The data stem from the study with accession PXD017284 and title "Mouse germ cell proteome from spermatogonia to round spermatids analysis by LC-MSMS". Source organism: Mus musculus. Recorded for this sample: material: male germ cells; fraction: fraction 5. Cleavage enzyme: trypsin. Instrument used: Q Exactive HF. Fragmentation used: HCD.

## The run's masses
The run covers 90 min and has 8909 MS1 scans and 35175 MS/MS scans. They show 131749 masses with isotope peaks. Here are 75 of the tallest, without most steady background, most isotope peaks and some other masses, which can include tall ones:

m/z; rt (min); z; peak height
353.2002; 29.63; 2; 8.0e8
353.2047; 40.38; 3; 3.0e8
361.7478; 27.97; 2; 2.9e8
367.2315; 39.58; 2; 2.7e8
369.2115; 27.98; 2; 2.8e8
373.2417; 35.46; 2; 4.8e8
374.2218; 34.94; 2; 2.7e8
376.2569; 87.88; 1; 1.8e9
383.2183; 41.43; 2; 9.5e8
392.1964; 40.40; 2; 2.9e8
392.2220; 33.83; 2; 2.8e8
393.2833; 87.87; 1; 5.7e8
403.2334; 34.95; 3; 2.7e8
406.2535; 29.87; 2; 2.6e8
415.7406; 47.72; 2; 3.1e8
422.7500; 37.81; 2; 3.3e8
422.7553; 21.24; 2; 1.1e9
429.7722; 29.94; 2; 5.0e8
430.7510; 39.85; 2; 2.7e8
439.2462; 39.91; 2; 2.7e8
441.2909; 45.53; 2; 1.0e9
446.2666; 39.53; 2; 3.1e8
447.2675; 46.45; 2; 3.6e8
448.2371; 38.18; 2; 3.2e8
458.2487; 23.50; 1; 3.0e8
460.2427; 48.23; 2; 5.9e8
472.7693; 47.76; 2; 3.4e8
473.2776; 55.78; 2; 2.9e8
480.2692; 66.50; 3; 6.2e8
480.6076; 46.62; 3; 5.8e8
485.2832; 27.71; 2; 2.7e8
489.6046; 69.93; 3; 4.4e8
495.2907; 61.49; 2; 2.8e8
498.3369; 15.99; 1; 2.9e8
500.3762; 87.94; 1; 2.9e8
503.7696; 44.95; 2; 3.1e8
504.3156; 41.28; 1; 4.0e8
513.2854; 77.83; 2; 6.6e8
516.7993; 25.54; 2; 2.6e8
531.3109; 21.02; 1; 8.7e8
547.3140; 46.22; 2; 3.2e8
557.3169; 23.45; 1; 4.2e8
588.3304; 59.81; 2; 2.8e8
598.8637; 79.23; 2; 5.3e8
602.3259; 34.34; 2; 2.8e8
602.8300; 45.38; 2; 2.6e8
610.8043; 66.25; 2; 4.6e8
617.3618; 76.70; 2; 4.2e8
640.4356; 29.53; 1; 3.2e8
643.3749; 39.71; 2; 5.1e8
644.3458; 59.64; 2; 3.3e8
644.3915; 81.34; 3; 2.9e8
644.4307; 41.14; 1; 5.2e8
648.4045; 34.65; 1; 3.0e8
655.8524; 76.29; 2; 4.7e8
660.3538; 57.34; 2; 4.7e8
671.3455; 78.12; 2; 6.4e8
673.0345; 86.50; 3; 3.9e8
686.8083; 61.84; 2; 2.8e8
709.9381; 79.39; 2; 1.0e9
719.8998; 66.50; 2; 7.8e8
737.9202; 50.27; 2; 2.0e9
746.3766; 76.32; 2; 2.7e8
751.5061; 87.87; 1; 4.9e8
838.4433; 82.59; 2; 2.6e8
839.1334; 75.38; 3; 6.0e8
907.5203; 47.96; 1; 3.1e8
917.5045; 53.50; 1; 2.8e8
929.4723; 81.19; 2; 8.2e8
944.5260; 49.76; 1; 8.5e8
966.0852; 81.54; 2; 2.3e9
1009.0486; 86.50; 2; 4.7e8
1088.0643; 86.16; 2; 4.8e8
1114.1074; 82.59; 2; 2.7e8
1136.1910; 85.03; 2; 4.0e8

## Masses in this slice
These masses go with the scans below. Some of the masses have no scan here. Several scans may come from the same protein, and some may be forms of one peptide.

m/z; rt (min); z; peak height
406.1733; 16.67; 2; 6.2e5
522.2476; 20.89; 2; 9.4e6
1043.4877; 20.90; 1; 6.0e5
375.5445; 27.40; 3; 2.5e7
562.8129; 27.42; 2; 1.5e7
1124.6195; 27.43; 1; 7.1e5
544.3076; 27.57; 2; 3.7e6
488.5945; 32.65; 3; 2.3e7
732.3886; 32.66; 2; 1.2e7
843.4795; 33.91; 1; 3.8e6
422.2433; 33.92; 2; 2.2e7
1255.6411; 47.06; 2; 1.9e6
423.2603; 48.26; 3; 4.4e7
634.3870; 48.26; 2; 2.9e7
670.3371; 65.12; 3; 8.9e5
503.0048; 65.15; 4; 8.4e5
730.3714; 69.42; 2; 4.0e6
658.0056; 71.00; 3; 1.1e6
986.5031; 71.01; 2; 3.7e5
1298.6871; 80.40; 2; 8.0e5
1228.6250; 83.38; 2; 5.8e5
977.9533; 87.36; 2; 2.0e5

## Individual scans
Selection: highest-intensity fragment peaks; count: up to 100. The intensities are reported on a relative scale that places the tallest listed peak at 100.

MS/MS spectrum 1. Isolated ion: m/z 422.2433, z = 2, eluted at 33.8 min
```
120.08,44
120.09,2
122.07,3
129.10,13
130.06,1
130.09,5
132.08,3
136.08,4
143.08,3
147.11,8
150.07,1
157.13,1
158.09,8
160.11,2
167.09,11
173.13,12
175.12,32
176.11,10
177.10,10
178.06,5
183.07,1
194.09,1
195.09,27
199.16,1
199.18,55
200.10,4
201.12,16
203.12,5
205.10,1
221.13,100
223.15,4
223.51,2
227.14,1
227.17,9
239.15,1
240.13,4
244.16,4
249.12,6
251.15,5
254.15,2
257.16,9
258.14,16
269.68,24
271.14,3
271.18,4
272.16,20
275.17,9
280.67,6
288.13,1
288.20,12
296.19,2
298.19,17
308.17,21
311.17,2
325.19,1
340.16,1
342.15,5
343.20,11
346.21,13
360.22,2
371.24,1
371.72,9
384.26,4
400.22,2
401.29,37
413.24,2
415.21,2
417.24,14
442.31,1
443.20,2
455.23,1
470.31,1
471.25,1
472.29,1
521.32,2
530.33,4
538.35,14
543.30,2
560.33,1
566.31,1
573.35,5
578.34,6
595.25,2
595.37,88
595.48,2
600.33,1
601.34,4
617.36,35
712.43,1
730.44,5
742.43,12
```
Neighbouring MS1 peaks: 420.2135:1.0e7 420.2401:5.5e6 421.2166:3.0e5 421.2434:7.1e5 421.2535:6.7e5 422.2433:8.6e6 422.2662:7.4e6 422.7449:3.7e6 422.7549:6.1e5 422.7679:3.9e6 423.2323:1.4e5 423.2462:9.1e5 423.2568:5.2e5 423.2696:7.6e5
Top candidate: TFGHLLR (0.99)
Protein: 26S proteasome non-ATPase regulatory subunit 2 (Psmd2, Q8VDM4)
Assigned peaks: [(120.08, "imm F"), (158.09, "y1-NH3"), (167.09, "int. GH-CO"), (175.12, "y1"), (177.10, "int. FG-CO"), (195.09, "int. GH"), (205.10, "int. FG"), (221.13, "a2"), (223.15, "int. HL-CO"), (249.12, "b2"), (251.15, "int. HL"), (269.68, "y4(2+)"), (271.18, "y2-NH3"), (288.13, "b3-H2O"), (288.20, "y2"), (298.19, "y5(2+)"), (308.17, "int. GHL"), (342.15, "int. FGH"), (371.72, "y6(2+)"), (384.26, "y3-NH3"), (401.29, "y3"), (413.24, "parent-H2O(2+)"), (415.21, "a4"), (443.20, "b4"), (521.32, "y4-NH3"), (538.35, "y4"), (578.34, "y5-NH3"), (595.37, "y5"), (742.43, "y6")]
Probable second peptide in the scan: LISLAAQK [z=2] - y1 147.11, b2 227.17, y2 275.17, y3 346.21, y4 417.24, y5 530.33, y6 617.36, y7 730.44

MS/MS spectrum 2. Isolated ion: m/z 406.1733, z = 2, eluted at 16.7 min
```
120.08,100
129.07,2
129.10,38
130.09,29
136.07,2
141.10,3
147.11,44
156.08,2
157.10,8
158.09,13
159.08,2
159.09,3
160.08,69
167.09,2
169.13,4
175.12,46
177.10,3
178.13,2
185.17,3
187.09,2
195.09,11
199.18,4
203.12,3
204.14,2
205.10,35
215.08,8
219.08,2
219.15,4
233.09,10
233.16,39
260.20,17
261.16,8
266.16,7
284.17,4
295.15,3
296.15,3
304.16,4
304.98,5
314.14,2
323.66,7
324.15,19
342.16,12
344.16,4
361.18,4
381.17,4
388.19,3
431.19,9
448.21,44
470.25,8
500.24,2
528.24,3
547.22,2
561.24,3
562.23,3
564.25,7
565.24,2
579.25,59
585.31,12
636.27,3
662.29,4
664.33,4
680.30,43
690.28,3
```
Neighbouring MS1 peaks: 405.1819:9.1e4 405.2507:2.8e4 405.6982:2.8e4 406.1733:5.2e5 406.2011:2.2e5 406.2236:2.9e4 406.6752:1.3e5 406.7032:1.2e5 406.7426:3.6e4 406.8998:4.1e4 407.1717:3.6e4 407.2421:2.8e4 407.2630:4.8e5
Top candidate: MTMSGER (0.99)
Protein: 26S proteasome non-ATPase regulatory subunit 2 (Psmd2, Q8VDM4)
Assigned peaks: [(158.09, "y1-NH3"), (159.09, "y1-NH3 13C"), (175.12, "y1"), (205.10, "a2"), (215.08, "b2-H2O"), (233.09, "b2"), (304.16, "y2"), (344.16, "y3-NH3"), (361.18, "y3"), (431.19, "y4-NH3"), (448.21, "y4"), (562.23, "y5-NH3"), (579.25, "y5"), (662.29, "y6-H2O"), (680.30, "y6")]

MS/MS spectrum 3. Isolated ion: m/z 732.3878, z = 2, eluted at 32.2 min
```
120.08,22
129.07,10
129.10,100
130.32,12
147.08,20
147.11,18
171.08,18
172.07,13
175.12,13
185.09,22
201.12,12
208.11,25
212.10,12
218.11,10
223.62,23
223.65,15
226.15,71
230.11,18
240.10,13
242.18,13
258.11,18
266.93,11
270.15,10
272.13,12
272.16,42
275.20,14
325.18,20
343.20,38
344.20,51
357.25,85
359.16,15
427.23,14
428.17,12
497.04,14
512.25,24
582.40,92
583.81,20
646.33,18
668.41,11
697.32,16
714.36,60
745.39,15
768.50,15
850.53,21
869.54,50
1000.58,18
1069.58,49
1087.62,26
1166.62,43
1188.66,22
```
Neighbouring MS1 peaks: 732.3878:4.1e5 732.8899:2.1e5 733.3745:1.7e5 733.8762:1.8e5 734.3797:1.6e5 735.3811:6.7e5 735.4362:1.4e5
Top candidate: SSTTSMTSVPKPLK (0.99)
Protein: 26S proteasome non-ATPase regulatory subunit 2 (Psmd2, Q8VDM4)
Assigned peaks: [(129.10, "y1-H2O"), (147.08, "a2"), (147.11, "y1"), (258.11, "b3-H2O"), (357.25, "y3"), (359.16, "b4-H2O"), (582.40, "y5"), (768.50, "y7"), (869.54, "y8"), (1000.58, "y9"), (1087.62, "y10"), (1188.66, "y11")]

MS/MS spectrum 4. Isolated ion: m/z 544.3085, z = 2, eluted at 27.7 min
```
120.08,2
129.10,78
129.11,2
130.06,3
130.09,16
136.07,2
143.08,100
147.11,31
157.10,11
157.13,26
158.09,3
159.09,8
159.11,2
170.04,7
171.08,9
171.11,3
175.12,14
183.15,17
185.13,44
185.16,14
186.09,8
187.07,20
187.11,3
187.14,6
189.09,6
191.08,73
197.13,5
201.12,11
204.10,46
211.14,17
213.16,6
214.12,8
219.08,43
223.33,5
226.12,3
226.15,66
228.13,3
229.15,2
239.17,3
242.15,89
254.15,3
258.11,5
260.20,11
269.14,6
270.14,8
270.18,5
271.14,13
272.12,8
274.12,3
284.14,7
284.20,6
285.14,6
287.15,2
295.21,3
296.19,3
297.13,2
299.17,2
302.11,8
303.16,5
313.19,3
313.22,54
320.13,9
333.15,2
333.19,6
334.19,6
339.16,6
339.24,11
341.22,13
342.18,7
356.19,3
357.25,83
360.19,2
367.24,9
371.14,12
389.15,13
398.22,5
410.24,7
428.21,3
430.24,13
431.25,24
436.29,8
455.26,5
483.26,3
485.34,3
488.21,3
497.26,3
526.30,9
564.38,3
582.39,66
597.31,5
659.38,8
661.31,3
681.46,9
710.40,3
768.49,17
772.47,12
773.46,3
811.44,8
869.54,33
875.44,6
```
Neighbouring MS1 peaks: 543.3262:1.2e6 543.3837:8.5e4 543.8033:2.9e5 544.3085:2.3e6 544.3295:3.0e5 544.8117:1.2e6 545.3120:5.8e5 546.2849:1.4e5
Relative to scan 3, this peptide measures about 376.16 Da lighter. Recurring here: that scan's y1, y3, y5, y7 and y8.
Top candidate: SMTSVPKPLK (0.99)
Protein: 26S proteasome non-ATPase regulatory subunit 2 (Psmd2, Q8VDM4)
Assigned peaks: [(129.10, "y1-H2O"), (130.09, "y1-NH3"), (147.11, "y1"), (191.08, "a2"), (219.08, "b2"), (260.20, "y2"), (302.11, "b3-H2O"), (320.13, "b3"), (339.24, "y3-H2O"), (357.25, "y3"), (389.15, "b4-H2O"), (436.29, "int. PKPL"), (485.34, "y4"), (488.21, "b5-H2O"), (582.39, "y5"), (681.46, "y6"), (768.49, "y7"), (869.54, "y8")]

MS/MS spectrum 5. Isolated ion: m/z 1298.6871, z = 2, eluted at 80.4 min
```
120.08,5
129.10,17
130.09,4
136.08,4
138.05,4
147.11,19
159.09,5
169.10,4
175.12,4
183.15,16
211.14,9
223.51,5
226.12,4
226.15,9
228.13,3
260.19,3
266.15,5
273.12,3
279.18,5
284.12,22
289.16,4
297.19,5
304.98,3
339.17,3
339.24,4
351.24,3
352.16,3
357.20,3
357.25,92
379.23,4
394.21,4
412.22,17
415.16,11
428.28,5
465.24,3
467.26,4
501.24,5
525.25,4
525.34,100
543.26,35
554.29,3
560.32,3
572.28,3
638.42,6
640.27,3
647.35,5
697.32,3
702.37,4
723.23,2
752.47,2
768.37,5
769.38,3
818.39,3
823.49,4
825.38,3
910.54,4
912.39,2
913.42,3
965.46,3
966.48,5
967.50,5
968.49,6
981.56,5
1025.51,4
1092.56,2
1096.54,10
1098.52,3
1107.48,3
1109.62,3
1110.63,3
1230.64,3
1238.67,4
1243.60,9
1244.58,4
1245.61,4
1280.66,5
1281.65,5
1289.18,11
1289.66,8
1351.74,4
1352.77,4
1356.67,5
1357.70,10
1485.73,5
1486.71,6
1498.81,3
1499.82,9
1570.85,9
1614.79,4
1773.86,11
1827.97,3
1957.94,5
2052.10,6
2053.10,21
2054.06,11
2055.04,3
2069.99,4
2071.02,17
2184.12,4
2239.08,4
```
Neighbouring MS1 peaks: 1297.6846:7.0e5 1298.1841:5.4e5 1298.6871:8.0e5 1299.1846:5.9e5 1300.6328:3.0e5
Top candidate: KPADMPQGSLAFLEQASANIPAPLK picked at isotope +2 (0.60); alternatively KPADMPQGSLAFLEQ[Deamidated]ASANIPAPLK picked at isotope +1 (0.40)
Deamidation and a 13C precursor both add about 1 Da.
Protein: Mediator of RNA polymerase II transcription subunit 28 (Med28, Q920D3)
Assigned peaks (best match): [(120.08, "imm F"), (129.10, "y1-H2O"), (130.09, "y1-NH3"), (147.11, "y1"), (169.10, "int. PA"), (183.15, "int. IP-CO"), (211.14, "int. IP"), (226.12, "int. PQ"), (226.15, "b2"), (228.13, "int. NI"), (260.19, "y2"), (266.15, "int. PAP"), (273.12, "int. QGS"), (279.18, "b3-H2O"), (284.12, "int. PAD"), (297.19, "b3"), (339.24, "y3-H2O"), (357.25, "y3"), (379.23, "int. IPAP"), (394.21, "b4-H2O"), (412.22, "b4"), (415.16, "int. PADM"), (428.28, "y4"), (525.25, "b5-H2O"), (525.34, "y5"), (543.26, "b5"), (554.29, "int. PQGSLA"), (638.42, "y6"), (640.27, "int. PADMPQ"), (752.47, "y7"), (768.37, "b7"), (823.49, "y8"), (825.38, "b8"), (910.54, "y9"), (981.56, "y10"), (1025.51, "b10"), (1096.54, "b11"), (1109.62, "y11"), (1238.67, "y12"), (1243.60, "b12"), (1289.18, "parent-NH3(2+)"), (1351.74, "y13"), (1356.67, "b13"), (1485.73, "b14"), (1498.81, "y14"), (1499.82, "y14 13C"), (2052.10, "y20"), (2053.10, "y20 13C"), (2069.99, "b20")]

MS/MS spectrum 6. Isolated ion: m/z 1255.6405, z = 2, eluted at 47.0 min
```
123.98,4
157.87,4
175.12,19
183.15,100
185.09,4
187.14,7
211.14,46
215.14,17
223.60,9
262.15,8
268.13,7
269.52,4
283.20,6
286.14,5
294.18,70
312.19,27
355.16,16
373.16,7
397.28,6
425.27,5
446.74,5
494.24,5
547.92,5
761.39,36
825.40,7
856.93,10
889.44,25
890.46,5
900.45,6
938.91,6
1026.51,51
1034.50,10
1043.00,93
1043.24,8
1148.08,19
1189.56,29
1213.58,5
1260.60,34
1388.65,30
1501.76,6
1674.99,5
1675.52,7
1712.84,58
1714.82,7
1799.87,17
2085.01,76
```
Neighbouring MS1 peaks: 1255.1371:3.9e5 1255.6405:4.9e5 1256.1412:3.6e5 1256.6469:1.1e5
Top candidate: LTPIPSTSPNLQAYHQGNTQVSR picked at isotope +1 (0.99)
Protein: Exopolyphosphatase PRUNE1 (Prune1, Q8BIW1)
Assigned peaks: [(175.12, "y1"), (183.15, "int. PI-CO"), (185.09, "int. PS"), (187.14, "a2"), (211.14, "int. PI"), (215.14, "b2"), (262.15, "y2"), (268.13, "int. PST-H2O"), (286.14, "int. PST"), (294.18, "b3-H2O"), (312.19, "b3"), (397.28, "a4"), (425.27, "b4"), (761.39, "y7"), (856.93, "y15(2+)"), (889.44, "y8"), (900.45, "y16(2+)"), (1026.51, "y9"), (1034.50, "y19-NH3(2+)"), (1043.00, "y19(2+)"), (1148.08, "y21(2+)"), (1189.56, "y10"), (1260.60, "y11"), (1388.65, "y12"), (1501.76, "y13"), (1712.84, "y15"), (1799.87, "y16"), (2085.01, "y19")]

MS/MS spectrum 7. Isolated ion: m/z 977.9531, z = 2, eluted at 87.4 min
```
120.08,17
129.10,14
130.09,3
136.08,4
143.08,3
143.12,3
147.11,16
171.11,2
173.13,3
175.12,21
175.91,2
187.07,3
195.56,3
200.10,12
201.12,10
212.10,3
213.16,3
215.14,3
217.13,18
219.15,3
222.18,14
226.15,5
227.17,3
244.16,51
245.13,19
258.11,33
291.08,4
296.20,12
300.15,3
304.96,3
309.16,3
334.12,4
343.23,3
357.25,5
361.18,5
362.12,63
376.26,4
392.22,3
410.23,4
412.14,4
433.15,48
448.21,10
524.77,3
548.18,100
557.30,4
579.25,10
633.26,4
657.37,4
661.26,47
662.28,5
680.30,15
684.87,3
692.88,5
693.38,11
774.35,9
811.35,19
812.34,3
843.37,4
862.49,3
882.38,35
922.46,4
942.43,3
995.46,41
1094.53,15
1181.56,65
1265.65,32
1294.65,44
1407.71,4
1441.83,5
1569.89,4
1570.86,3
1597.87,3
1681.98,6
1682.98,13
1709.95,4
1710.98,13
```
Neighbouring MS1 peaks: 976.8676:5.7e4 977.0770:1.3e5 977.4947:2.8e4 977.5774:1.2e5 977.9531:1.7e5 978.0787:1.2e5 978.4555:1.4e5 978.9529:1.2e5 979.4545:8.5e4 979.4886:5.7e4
Compared with scan 2, this peptide measures about 1143.56 Da heavier. The peaks in common include that scan's y1, y3, y4, y5 and y6.
Top candidate: C[Pyro-carbamidomethyl]FAADIISVLAMTMSGER (0.75)
Protein: 26S proteasome non-ATPase regulatory subunit 2 (Psmd2, Q8VDM4), if the peptide is right
Assigned peaks: [(120.08, "imm F"), (143.08, "int. AA"), (173.13, "int. IS-CO"), (175.12, "y1"), (187.07, "int. AD"), (201.12, "int. IS"), (213.16, "int. VL"), (227.17, "int. II"), (258.11, "int. AAD"), (291.08, "b2"), (300.15, "int. ADI"), (334.12, "a3"), (361.18, "y3"), (362.12, "b3"), (433.15, "b4"), (448.21, "y4"), (548.18, "b5"), (579.25, "y5"), (633.26, "a6"), (661.26, "b6"), (680.30, "y6"), (774.35, "b7"), (811.35, "y7"), (843.37, "b8-H2O"), (882.38, "y8"), (942.43, "b9-H2O"), (995.46, "y9"), (1094.53, "y10"), (1181.56, "y11"), (1294.65, "y12"), (1407.71, "y13")]

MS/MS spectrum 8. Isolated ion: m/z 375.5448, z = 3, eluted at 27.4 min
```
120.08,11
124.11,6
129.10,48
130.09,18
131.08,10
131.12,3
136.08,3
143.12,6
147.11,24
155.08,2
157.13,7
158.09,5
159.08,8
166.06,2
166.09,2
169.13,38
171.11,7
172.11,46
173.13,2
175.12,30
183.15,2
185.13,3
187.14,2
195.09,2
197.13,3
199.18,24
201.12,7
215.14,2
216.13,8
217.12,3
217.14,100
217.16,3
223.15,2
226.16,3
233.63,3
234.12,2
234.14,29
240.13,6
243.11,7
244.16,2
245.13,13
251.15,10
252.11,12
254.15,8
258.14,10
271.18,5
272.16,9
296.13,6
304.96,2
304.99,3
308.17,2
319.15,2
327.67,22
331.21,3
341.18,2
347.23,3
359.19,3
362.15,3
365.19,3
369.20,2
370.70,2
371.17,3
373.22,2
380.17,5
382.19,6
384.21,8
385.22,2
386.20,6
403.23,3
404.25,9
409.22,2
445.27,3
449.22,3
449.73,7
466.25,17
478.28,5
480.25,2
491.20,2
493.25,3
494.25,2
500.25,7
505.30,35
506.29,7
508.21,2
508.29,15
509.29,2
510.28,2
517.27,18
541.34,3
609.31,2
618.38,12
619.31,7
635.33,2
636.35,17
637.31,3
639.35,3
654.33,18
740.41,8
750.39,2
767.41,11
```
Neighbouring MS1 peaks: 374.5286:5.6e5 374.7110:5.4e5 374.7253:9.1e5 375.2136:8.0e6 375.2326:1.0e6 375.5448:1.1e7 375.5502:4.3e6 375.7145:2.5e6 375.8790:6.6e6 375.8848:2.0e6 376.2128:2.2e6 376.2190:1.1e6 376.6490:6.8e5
Top candidate: LLMLHNQQK (0.99)
Protein: X-linked lymphocyte-regulated protein 3B (Xlr3b, Q6P205) (or a close relative)
Assigned peaks: [(129.10, "y1-H2O"), (130.09, "y1-NH3"), (147.11, "y1"), (199.18, "a2"), (258.14, "y2-NH3"), (319.15, "y5-NH3(2+)"), (327.67, "y5(2+)"), (365.19, "int. LHN"), (371.17, "int. NQQ"), (380.17, "int. HNQ"), (382.19, "int. MLH"), (384.21, "y6(2+)"), (386.20, "y3-NH3"), (403.23, "y3"), (449.73, "y7(2+)"), (493.25, "int. LHNQ"), (500.25, "y4-NH3"), (517.27, "y4"), (637.31, "y5-NH3"), (654.33, "y5"), (750.39, "y6-NH3"), (767.41, "y6")]

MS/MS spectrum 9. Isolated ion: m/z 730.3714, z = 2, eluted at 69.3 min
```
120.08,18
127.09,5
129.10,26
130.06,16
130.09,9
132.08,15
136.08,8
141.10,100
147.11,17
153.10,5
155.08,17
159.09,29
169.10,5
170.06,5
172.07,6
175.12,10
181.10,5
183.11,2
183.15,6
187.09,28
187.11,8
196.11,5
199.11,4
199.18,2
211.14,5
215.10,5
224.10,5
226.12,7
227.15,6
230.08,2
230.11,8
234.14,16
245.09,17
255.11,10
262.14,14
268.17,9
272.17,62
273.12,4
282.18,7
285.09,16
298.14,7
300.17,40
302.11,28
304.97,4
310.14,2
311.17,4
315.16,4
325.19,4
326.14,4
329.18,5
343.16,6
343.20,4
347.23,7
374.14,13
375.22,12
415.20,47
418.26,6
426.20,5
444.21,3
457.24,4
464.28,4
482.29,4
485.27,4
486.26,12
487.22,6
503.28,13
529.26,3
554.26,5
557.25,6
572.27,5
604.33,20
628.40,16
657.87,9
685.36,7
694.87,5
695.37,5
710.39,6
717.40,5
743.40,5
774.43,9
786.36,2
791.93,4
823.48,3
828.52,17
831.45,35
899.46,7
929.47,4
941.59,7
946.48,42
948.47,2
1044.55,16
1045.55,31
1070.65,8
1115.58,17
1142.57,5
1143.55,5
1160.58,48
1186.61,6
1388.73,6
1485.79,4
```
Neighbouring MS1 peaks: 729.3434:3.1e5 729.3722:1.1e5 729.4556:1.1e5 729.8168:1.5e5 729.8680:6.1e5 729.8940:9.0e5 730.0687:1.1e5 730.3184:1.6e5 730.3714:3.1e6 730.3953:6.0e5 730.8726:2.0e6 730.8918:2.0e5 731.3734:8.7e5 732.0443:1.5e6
Top candidate: LWDVDGGLTQIDK (0.99)
Protein: 26S proteasome non-ATPase regulatory subunit 2 (Psmd2, Q8VDM4)
Assigned peaks: [(129.10, "y1-H2O"), (130.09, "y1-NH3"), (147.11, "y1"), (159.09, "imm W"), (230.08, "int. DGG"), (262.14, "y2"), (272.17, "a2"), (300.17, "b2"), (329.18, "int. GGLT"), (343.16, "int. DGGL"), (375.22, "y3"), (415.20, "b3"), (485.27, "y4-H2O"), (486.26, "y4-NH3"), (503.28, "y4"), (604.33, "y5"), (774.43, "y7"), (831.45, "y8"), (946.48, "y9"), (1045.55, "y10"), (1142.57, "y11-H2O"), (1143.55, "y11-NH3"), (1160.58, "y11")]

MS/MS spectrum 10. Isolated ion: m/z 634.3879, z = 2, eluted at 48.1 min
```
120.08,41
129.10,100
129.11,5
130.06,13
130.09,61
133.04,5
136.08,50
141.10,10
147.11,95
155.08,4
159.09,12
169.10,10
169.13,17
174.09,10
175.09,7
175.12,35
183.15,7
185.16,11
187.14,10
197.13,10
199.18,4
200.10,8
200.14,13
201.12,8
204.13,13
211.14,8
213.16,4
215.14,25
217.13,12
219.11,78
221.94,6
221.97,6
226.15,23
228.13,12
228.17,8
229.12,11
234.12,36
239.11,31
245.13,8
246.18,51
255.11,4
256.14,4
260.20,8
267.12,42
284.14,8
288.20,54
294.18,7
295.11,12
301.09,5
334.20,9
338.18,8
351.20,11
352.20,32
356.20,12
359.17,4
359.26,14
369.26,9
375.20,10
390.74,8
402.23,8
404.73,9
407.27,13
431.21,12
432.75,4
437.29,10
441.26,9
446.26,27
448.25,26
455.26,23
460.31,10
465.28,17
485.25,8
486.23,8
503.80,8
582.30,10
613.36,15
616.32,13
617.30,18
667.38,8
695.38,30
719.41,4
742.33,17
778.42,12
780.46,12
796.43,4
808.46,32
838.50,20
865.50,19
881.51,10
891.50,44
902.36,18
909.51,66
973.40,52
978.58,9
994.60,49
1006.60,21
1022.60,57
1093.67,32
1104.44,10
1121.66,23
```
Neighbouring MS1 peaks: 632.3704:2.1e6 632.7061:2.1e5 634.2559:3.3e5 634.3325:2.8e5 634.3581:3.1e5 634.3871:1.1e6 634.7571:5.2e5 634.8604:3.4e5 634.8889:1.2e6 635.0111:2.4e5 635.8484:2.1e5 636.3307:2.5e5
Top candidate: AQREPLLTLVK (0.99)
Protein: 26S proteasome non-ATPase regulatory subunit 2 (Psmd2, Q8VDM4)
Assigned peaks: [(129.10, "y1-H2O"), (129.11, "imm R"), (130.09, "y1-NH3"), (147.11, "y1"), (200.10, "b2"), (228.17, "y2-H2O"), (246.18, "y2"), (356.20, "b3"), (359.26, "y3"), (404.73, "b7(2+)"), (446.26, "b8-H2O(2+)"), (455.26, "b8(2+)"), (460.31, "y4"), (485.25, "b4"), (582.30, "b5"), (667.38, "a6"), (695.38, "b6"), (808.46, "b7"), (881.51, "a8"), (891.50, "b8-H2O"), (909.51, "b8"), (994.60, "a9"), (1022.60, "b9"), (1093.67, "a10"), (1121.66, "b10")]

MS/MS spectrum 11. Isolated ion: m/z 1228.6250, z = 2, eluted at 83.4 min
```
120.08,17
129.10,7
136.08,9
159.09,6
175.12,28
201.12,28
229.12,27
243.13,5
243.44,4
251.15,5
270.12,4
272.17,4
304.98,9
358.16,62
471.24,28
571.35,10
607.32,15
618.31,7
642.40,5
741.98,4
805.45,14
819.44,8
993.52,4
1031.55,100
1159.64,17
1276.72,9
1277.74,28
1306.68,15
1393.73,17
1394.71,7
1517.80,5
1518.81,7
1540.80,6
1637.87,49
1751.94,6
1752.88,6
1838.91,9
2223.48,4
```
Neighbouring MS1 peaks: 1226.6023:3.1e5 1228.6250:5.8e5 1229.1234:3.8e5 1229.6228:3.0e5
Top candidate: DLELFSNPFSFKPEYAPISVR (0.99)
Protein: EPM2A-interacting protein 1 (Epm2aip1, Q8VEH5)
Assigned peaks: [(120.08, "imm F"), (136.08, "imm Y"), (175.12, "y1"), (201.12, "a2"), (229.12, "b2"), (243.13, "int. LE"), (358.16, "b3"), (471.24, "b4"), (571.35, "y5"), (607.32, "int. PFSFK"), (618.31, "b5"), (642.40, "y6"), (805.45, "y7"), (819.44, "y14(2+)"), (993.52, "y17(2+)"), (1031.55, "y9"), (1159.64, "y10"), (1393.73, "y12"), (1540.80, "y13"), (1637.87, "y14"), (1751.94, "y15"), (1838.91, "y16")]

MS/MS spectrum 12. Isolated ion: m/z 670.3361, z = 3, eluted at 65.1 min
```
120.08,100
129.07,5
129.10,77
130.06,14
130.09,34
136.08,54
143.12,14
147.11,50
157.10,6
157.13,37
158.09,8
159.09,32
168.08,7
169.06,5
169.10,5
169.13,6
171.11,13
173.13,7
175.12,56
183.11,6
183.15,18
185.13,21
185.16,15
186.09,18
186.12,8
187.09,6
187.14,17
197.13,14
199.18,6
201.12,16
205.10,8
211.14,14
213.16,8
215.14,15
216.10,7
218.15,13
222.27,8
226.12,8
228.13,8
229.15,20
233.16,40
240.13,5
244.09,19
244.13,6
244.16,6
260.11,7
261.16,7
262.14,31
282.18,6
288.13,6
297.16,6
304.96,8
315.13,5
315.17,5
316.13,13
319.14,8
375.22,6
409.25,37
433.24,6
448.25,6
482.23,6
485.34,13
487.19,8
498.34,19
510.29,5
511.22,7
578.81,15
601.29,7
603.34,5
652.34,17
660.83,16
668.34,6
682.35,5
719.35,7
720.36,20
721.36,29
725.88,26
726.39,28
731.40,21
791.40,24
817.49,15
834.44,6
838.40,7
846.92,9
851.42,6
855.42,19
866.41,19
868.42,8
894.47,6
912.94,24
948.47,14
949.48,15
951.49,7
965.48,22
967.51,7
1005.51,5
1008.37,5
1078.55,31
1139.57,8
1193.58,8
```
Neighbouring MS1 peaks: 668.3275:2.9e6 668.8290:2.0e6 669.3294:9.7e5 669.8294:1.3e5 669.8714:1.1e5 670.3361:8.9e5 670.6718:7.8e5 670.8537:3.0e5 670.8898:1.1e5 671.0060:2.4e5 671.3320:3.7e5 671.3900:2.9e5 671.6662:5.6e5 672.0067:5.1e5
Top candidate: IADQMFFHSDYRPLIR (0.99)
Protein: PH-interacting protein (Phip, Q8VDD9)
Assigned peaks: [(120.08, "imm F"), (136.08, "imm Y"), (157.13, "a2"), (158.09, "y1-NH3"), (175.12, "y1"), (185.13, "b2"), (315.13, "int. ADQ"), (409.25, "y6(2+)"), (487.19, "int. FHSD"), (498.34, "y4"), (510.29, "y8(2+)"), (578.81, "y9(2+)"), (652.34, "y10(2+)"), (725.88, "y11(2+)"), (791.40, "y12(2+)"), (817.49, "y6"), (846.92, "y13-NH3(2+)"), (855.42, "y13(2+)"), (912.94, "y14(2+)"), (948.47, "y15(2+)")]

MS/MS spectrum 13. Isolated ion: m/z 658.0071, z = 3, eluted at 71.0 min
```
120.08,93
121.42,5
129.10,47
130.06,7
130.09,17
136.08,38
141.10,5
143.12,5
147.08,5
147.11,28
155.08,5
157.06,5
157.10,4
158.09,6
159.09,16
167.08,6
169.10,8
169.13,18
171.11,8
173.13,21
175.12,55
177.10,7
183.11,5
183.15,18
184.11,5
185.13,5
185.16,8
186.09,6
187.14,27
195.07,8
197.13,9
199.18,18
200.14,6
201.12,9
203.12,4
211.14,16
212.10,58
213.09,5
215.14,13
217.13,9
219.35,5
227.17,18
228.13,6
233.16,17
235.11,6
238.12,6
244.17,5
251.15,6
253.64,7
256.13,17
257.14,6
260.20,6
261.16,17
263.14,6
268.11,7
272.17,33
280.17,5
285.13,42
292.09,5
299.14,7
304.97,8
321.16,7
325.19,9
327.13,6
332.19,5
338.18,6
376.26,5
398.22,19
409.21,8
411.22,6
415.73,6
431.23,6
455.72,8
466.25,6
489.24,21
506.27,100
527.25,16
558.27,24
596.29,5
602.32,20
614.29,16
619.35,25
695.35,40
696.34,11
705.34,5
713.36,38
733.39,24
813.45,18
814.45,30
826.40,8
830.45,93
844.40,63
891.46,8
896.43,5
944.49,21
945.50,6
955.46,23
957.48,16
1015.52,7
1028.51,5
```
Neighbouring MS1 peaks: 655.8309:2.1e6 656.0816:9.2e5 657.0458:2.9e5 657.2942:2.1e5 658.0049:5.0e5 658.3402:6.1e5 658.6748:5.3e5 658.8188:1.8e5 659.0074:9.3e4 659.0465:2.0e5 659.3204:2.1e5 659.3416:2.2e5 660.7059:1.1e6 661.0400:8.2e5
Top candidate: FHLESVMIANPNIPAYR (0.99)
Protein: 2-(3-amino-3-carboxypropyl)histidine synthase subunit 1 (Dph1, Q5NCQ5)
Assigned peaks: [(120.08, "imm F"), (136.08, "imm Y"), (141.10, "int. PA-CO"), (158.09, "y1-NH3"), (169.10, "int. PA"), (175.12, "y1"), (183.15, "int. IP-CO"), (184.11, "int. NP-CO"), (185.13, "int. IA"), (186.09, "int. AN"), (200.14, "int. NI-CO"), (211.14, "int. IP"), (212.10, "int. NP"), (228.13, "int. NI"), (235.11, "int. AY"), (251.15, "int. HL"), (253.64, "y4(2+)"), (257.14, "a2"), (285.13, "b2"), (321.16, "y2-NH3"), (325.19, "int. PNI"), (338.18, "y2"), (398.22, "b3"), (409.21, "y3"), (415.73, "y7(2+)"), (431.23, "int. SVMI"), (489.24, "y4-NH3"), (506.27, "y4"), (527.25, "b4"), (596.29, "b5-H2O"), (602.32, "y5-NH3"), (614.29, "b5"), (619.35, "y5"), (695.35, "b6-H2O"), (713.36, "b6"), (733.39, "y6"), (826.40, "b7-H2O"), (830.45, "y7"), (844.40, "b7"), (944.49, "y8"), (957.48, "b8"), (1015.52, "y9"), (1028.51, "b9")]

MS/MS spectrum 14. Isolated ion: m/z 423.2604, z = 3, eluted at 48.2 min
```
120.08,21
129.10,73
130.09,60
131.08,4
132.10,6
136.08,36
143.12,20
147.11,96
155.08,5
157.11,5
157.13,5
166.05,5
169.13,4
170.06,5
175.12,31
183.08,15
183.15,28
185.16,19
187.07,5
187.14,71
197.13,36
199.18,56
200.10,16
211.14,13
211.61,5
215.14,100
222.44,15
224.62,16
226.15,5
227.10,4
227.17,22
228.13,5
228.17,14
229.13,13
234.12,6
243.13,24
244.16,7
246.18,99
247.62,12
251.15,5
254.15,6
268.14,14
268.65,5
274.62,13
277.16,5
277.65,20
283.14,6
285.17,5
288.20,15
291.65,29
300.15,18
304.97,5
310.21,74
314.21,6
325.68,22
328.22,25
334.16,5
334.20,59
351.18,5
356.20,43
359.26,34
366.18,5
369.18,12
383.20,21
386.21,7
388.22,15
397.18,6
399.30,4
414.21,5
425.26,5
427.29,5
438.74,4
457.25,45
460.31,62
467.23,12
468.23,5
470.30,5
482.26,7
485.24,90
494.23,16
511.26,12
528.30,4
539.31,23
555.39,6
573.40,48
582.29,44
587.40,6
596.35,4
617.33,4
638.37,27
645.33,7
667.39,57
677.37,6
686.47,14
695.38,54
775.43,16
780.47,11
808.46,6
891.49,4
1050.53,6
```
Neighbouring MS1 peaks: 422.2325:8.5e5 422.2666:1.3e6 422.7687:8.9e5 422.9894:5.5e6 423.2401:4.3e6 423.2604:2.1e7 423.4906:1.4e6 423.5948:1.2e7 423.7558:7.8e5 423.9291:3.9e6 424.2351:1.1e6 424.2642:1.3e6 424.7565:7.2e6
The same neutral mass as scan 10, in a different charge state and at about the same time. Shared peaks include scan 10's b3, b4, b5, b6, y1, y2, y3 and y4.
Top candidate: AQREPLLTLVK (0.99)
Protein: 26S proteasome non-ATPase regulatory subunit 2 (Psmd2, Q8VDM4)
Assigned peaks: [(129.10, "y1-H2O"), (130.09, "y1-NH3"), (147.11, "y1"), (183.08, "b2-NH3"), (200.10, "b2"), (228.17, "y2-H2O"), (234.12, "b4-H2O(2+)"), (243.13, "b4(2+)"), (246.18, "y2"), (283.14, "b5-NH3(2+)"), (291.65, "b5(2+)"), (310.21, "int. LLT-H2O"), (314.21, "int. TLV"), (328.22, "int. LLT"), (356.20, "b3"), (359.26, "y3"), (383.20, "int. REP"), (414.21, "int. QRE"), (427.29, "int. LTLV"), (457.25, "a4"), (460.31, "y4"), (467.23, "b4-H2O"), (485.24, "b4"), (511.26, "int. QREP"), (555.39, "y5-H2O"), (573.40, "y5"), (582.29, "b5"), (667.39, "a6"), (677.37, "b6-H2O"), (695.38, "b6"), (891.49, "b8-H2O")]

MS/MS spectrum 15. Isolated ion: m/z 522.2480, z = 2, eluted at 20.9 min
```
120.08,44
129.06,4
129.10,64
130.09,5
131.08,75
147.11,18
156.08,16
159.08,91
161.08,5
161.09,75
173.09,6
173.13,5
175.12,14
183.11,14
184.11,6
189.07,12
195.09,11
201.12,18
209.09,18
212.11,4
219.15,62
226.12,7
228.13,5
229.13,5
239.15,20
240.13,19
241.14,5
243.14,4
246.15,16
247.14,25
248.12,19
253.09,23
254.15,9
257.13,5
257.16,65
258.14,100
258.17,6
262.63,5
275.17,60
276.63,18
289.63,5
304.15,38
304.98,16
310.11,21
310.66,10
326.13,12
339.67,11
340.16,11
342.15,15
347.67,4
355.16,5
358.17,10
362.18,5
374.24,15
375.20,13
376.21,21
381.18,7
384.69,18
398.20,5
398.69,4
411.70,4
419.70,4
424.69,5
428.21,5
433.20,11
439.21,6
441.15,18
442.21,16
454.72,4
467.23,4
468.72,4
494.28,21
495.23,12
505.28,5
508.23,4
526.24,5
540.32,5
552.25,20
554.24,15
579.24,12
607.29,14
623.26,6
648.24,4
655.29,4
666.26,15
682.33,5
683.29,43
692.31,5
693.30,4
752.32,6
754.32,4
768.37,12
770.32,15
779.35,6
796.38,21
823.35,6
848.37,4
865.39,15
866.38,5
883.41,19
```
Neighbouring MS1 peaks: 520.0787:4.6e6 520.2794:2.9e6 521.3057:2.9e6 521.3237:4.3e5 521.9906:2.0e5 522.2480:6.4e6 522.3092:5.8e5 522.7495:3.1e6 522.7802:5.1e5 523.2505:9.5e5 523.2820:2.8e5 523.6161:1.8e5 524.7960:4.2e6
Top candidate: NKDHGMLSAA (0.99)
Protein: 26S proteasome non-ATPase regulatory subunit 2 (Psmd2, Q8VDM4)
Assigned peaks: [(161.09, "y2"), (226.12, "b2-NH3"), (243.14, "b2"), (248.12, "y3"), (276.63, "b5(2+)"), (310.11, "int. DHG"), (326.13, "int. HGM"), (340.16, "b3-H2O"), (342.15, "b6(2+)"), (358.17, "b3"), (398.69, "b7(2+)"), (433.20, "b8-H2O(2+)"), (439.21, "int. HGML"), (441.15, "int. DHGM"), (442.21, "b8(2+)"), (467.23, "a4"), (468.72, "b9-H2O(2+)"), (495.23, "b4"), (552.25, "b5"), (655.29, "a6"), (666.26, "b6-NH3"), (683.29, "b6"), (768.37, "a7"), (779.35, "b7-NH3"), (796.38, "b7"), (865.39, "b8-H2O"), (866.38, "b8-NH3"), (883.41, "b8")]

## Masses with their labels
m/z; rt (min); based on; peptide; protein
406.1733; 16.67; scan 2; MTMSGER; Psmd2
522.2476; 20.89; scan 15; NKDHGMLSAA; Psmd2
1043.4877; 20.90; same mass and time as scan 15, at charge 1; NKDHGMLSAA; Psmd2
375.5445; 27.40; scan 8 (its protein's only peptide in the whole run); LLMLHNQQK; Xlr3b (or a close relative) (rests on one peptide)
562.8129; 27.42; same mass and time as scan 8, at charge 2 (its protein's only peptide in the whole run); LLMLHNQQK; Xlr3b (or a close relative) (rests on one peptide)
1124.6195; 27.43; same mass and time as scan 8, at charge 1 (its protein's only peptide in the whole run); LLMLHNQQK; Xlr3b (or a close relative) (rests on one peptide)
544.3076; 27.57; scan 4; SMTSVPKPLK; Psmd2
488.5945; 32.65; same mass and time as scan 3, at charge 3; SSTTSMTSVPKPLK; Psmd2
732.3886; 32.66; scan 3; SSTTSMTSVPKPLK; Psmd2
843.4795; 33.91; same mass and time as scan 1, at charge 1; TFGHLLR; Psmd2
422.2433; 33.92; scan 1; TFGHLLR; Psmd2
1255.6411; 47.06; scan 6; LTPIPSTSPNLQAYHQGNTQVSR picked at isotope +1; Prune1
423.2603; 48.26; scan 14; AQREPLLTLVK; Psmd2
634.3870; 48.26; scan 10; AQREPLLTLVK; Psmd2
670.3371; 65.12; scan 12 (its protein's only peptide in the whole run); IADQMFFHSDYRPLIR; Phip (rests on one peptide)
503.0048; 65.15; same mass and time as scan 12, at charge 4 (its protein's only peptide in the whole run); IADQMFFHSDYRPLIR; Phip (rests on one peptide)
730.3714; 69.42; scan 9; LWDVDGGLTQIDK; Psmd2
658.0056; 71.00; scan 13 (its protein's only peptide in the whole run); FHLESVMIANPNIPAYR; Dph1 (rests on one peptide)
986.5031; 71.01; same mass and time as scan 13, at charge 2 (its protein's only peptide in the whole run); FHLESVMIANPNIPAYR; Dph1 (rests on one peptide)
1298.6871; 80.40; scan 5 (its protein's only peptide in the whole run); KPADMPQGSLAFLEQASANIPAPLK picked at isotope +2 (uncertain); Med28 (rests on one peptide)
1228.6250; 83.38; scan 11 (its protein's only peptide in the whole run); DLELFSNPFSFKPEYAPISVR; Epm2aip1 (rests on one peptide)
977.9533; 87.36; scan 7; C[Pyro-carbamidomethyl]FAADIISVLAMTMSGER (uncertain); Psmd2, if the peptide is right

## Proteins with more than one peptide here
- Scans 1, 2, 3, 4, 9, 10, 14 and 15: 7 peptides of 26S proteasome non-ATPase regulatory subunit 2 (Psmd2, Q8VDM4). These scans cover residues 84-97, 131-137, 179-189, 402-411, 419-431 and 674-680 of its 908 residues. Scan 7 may belong here too.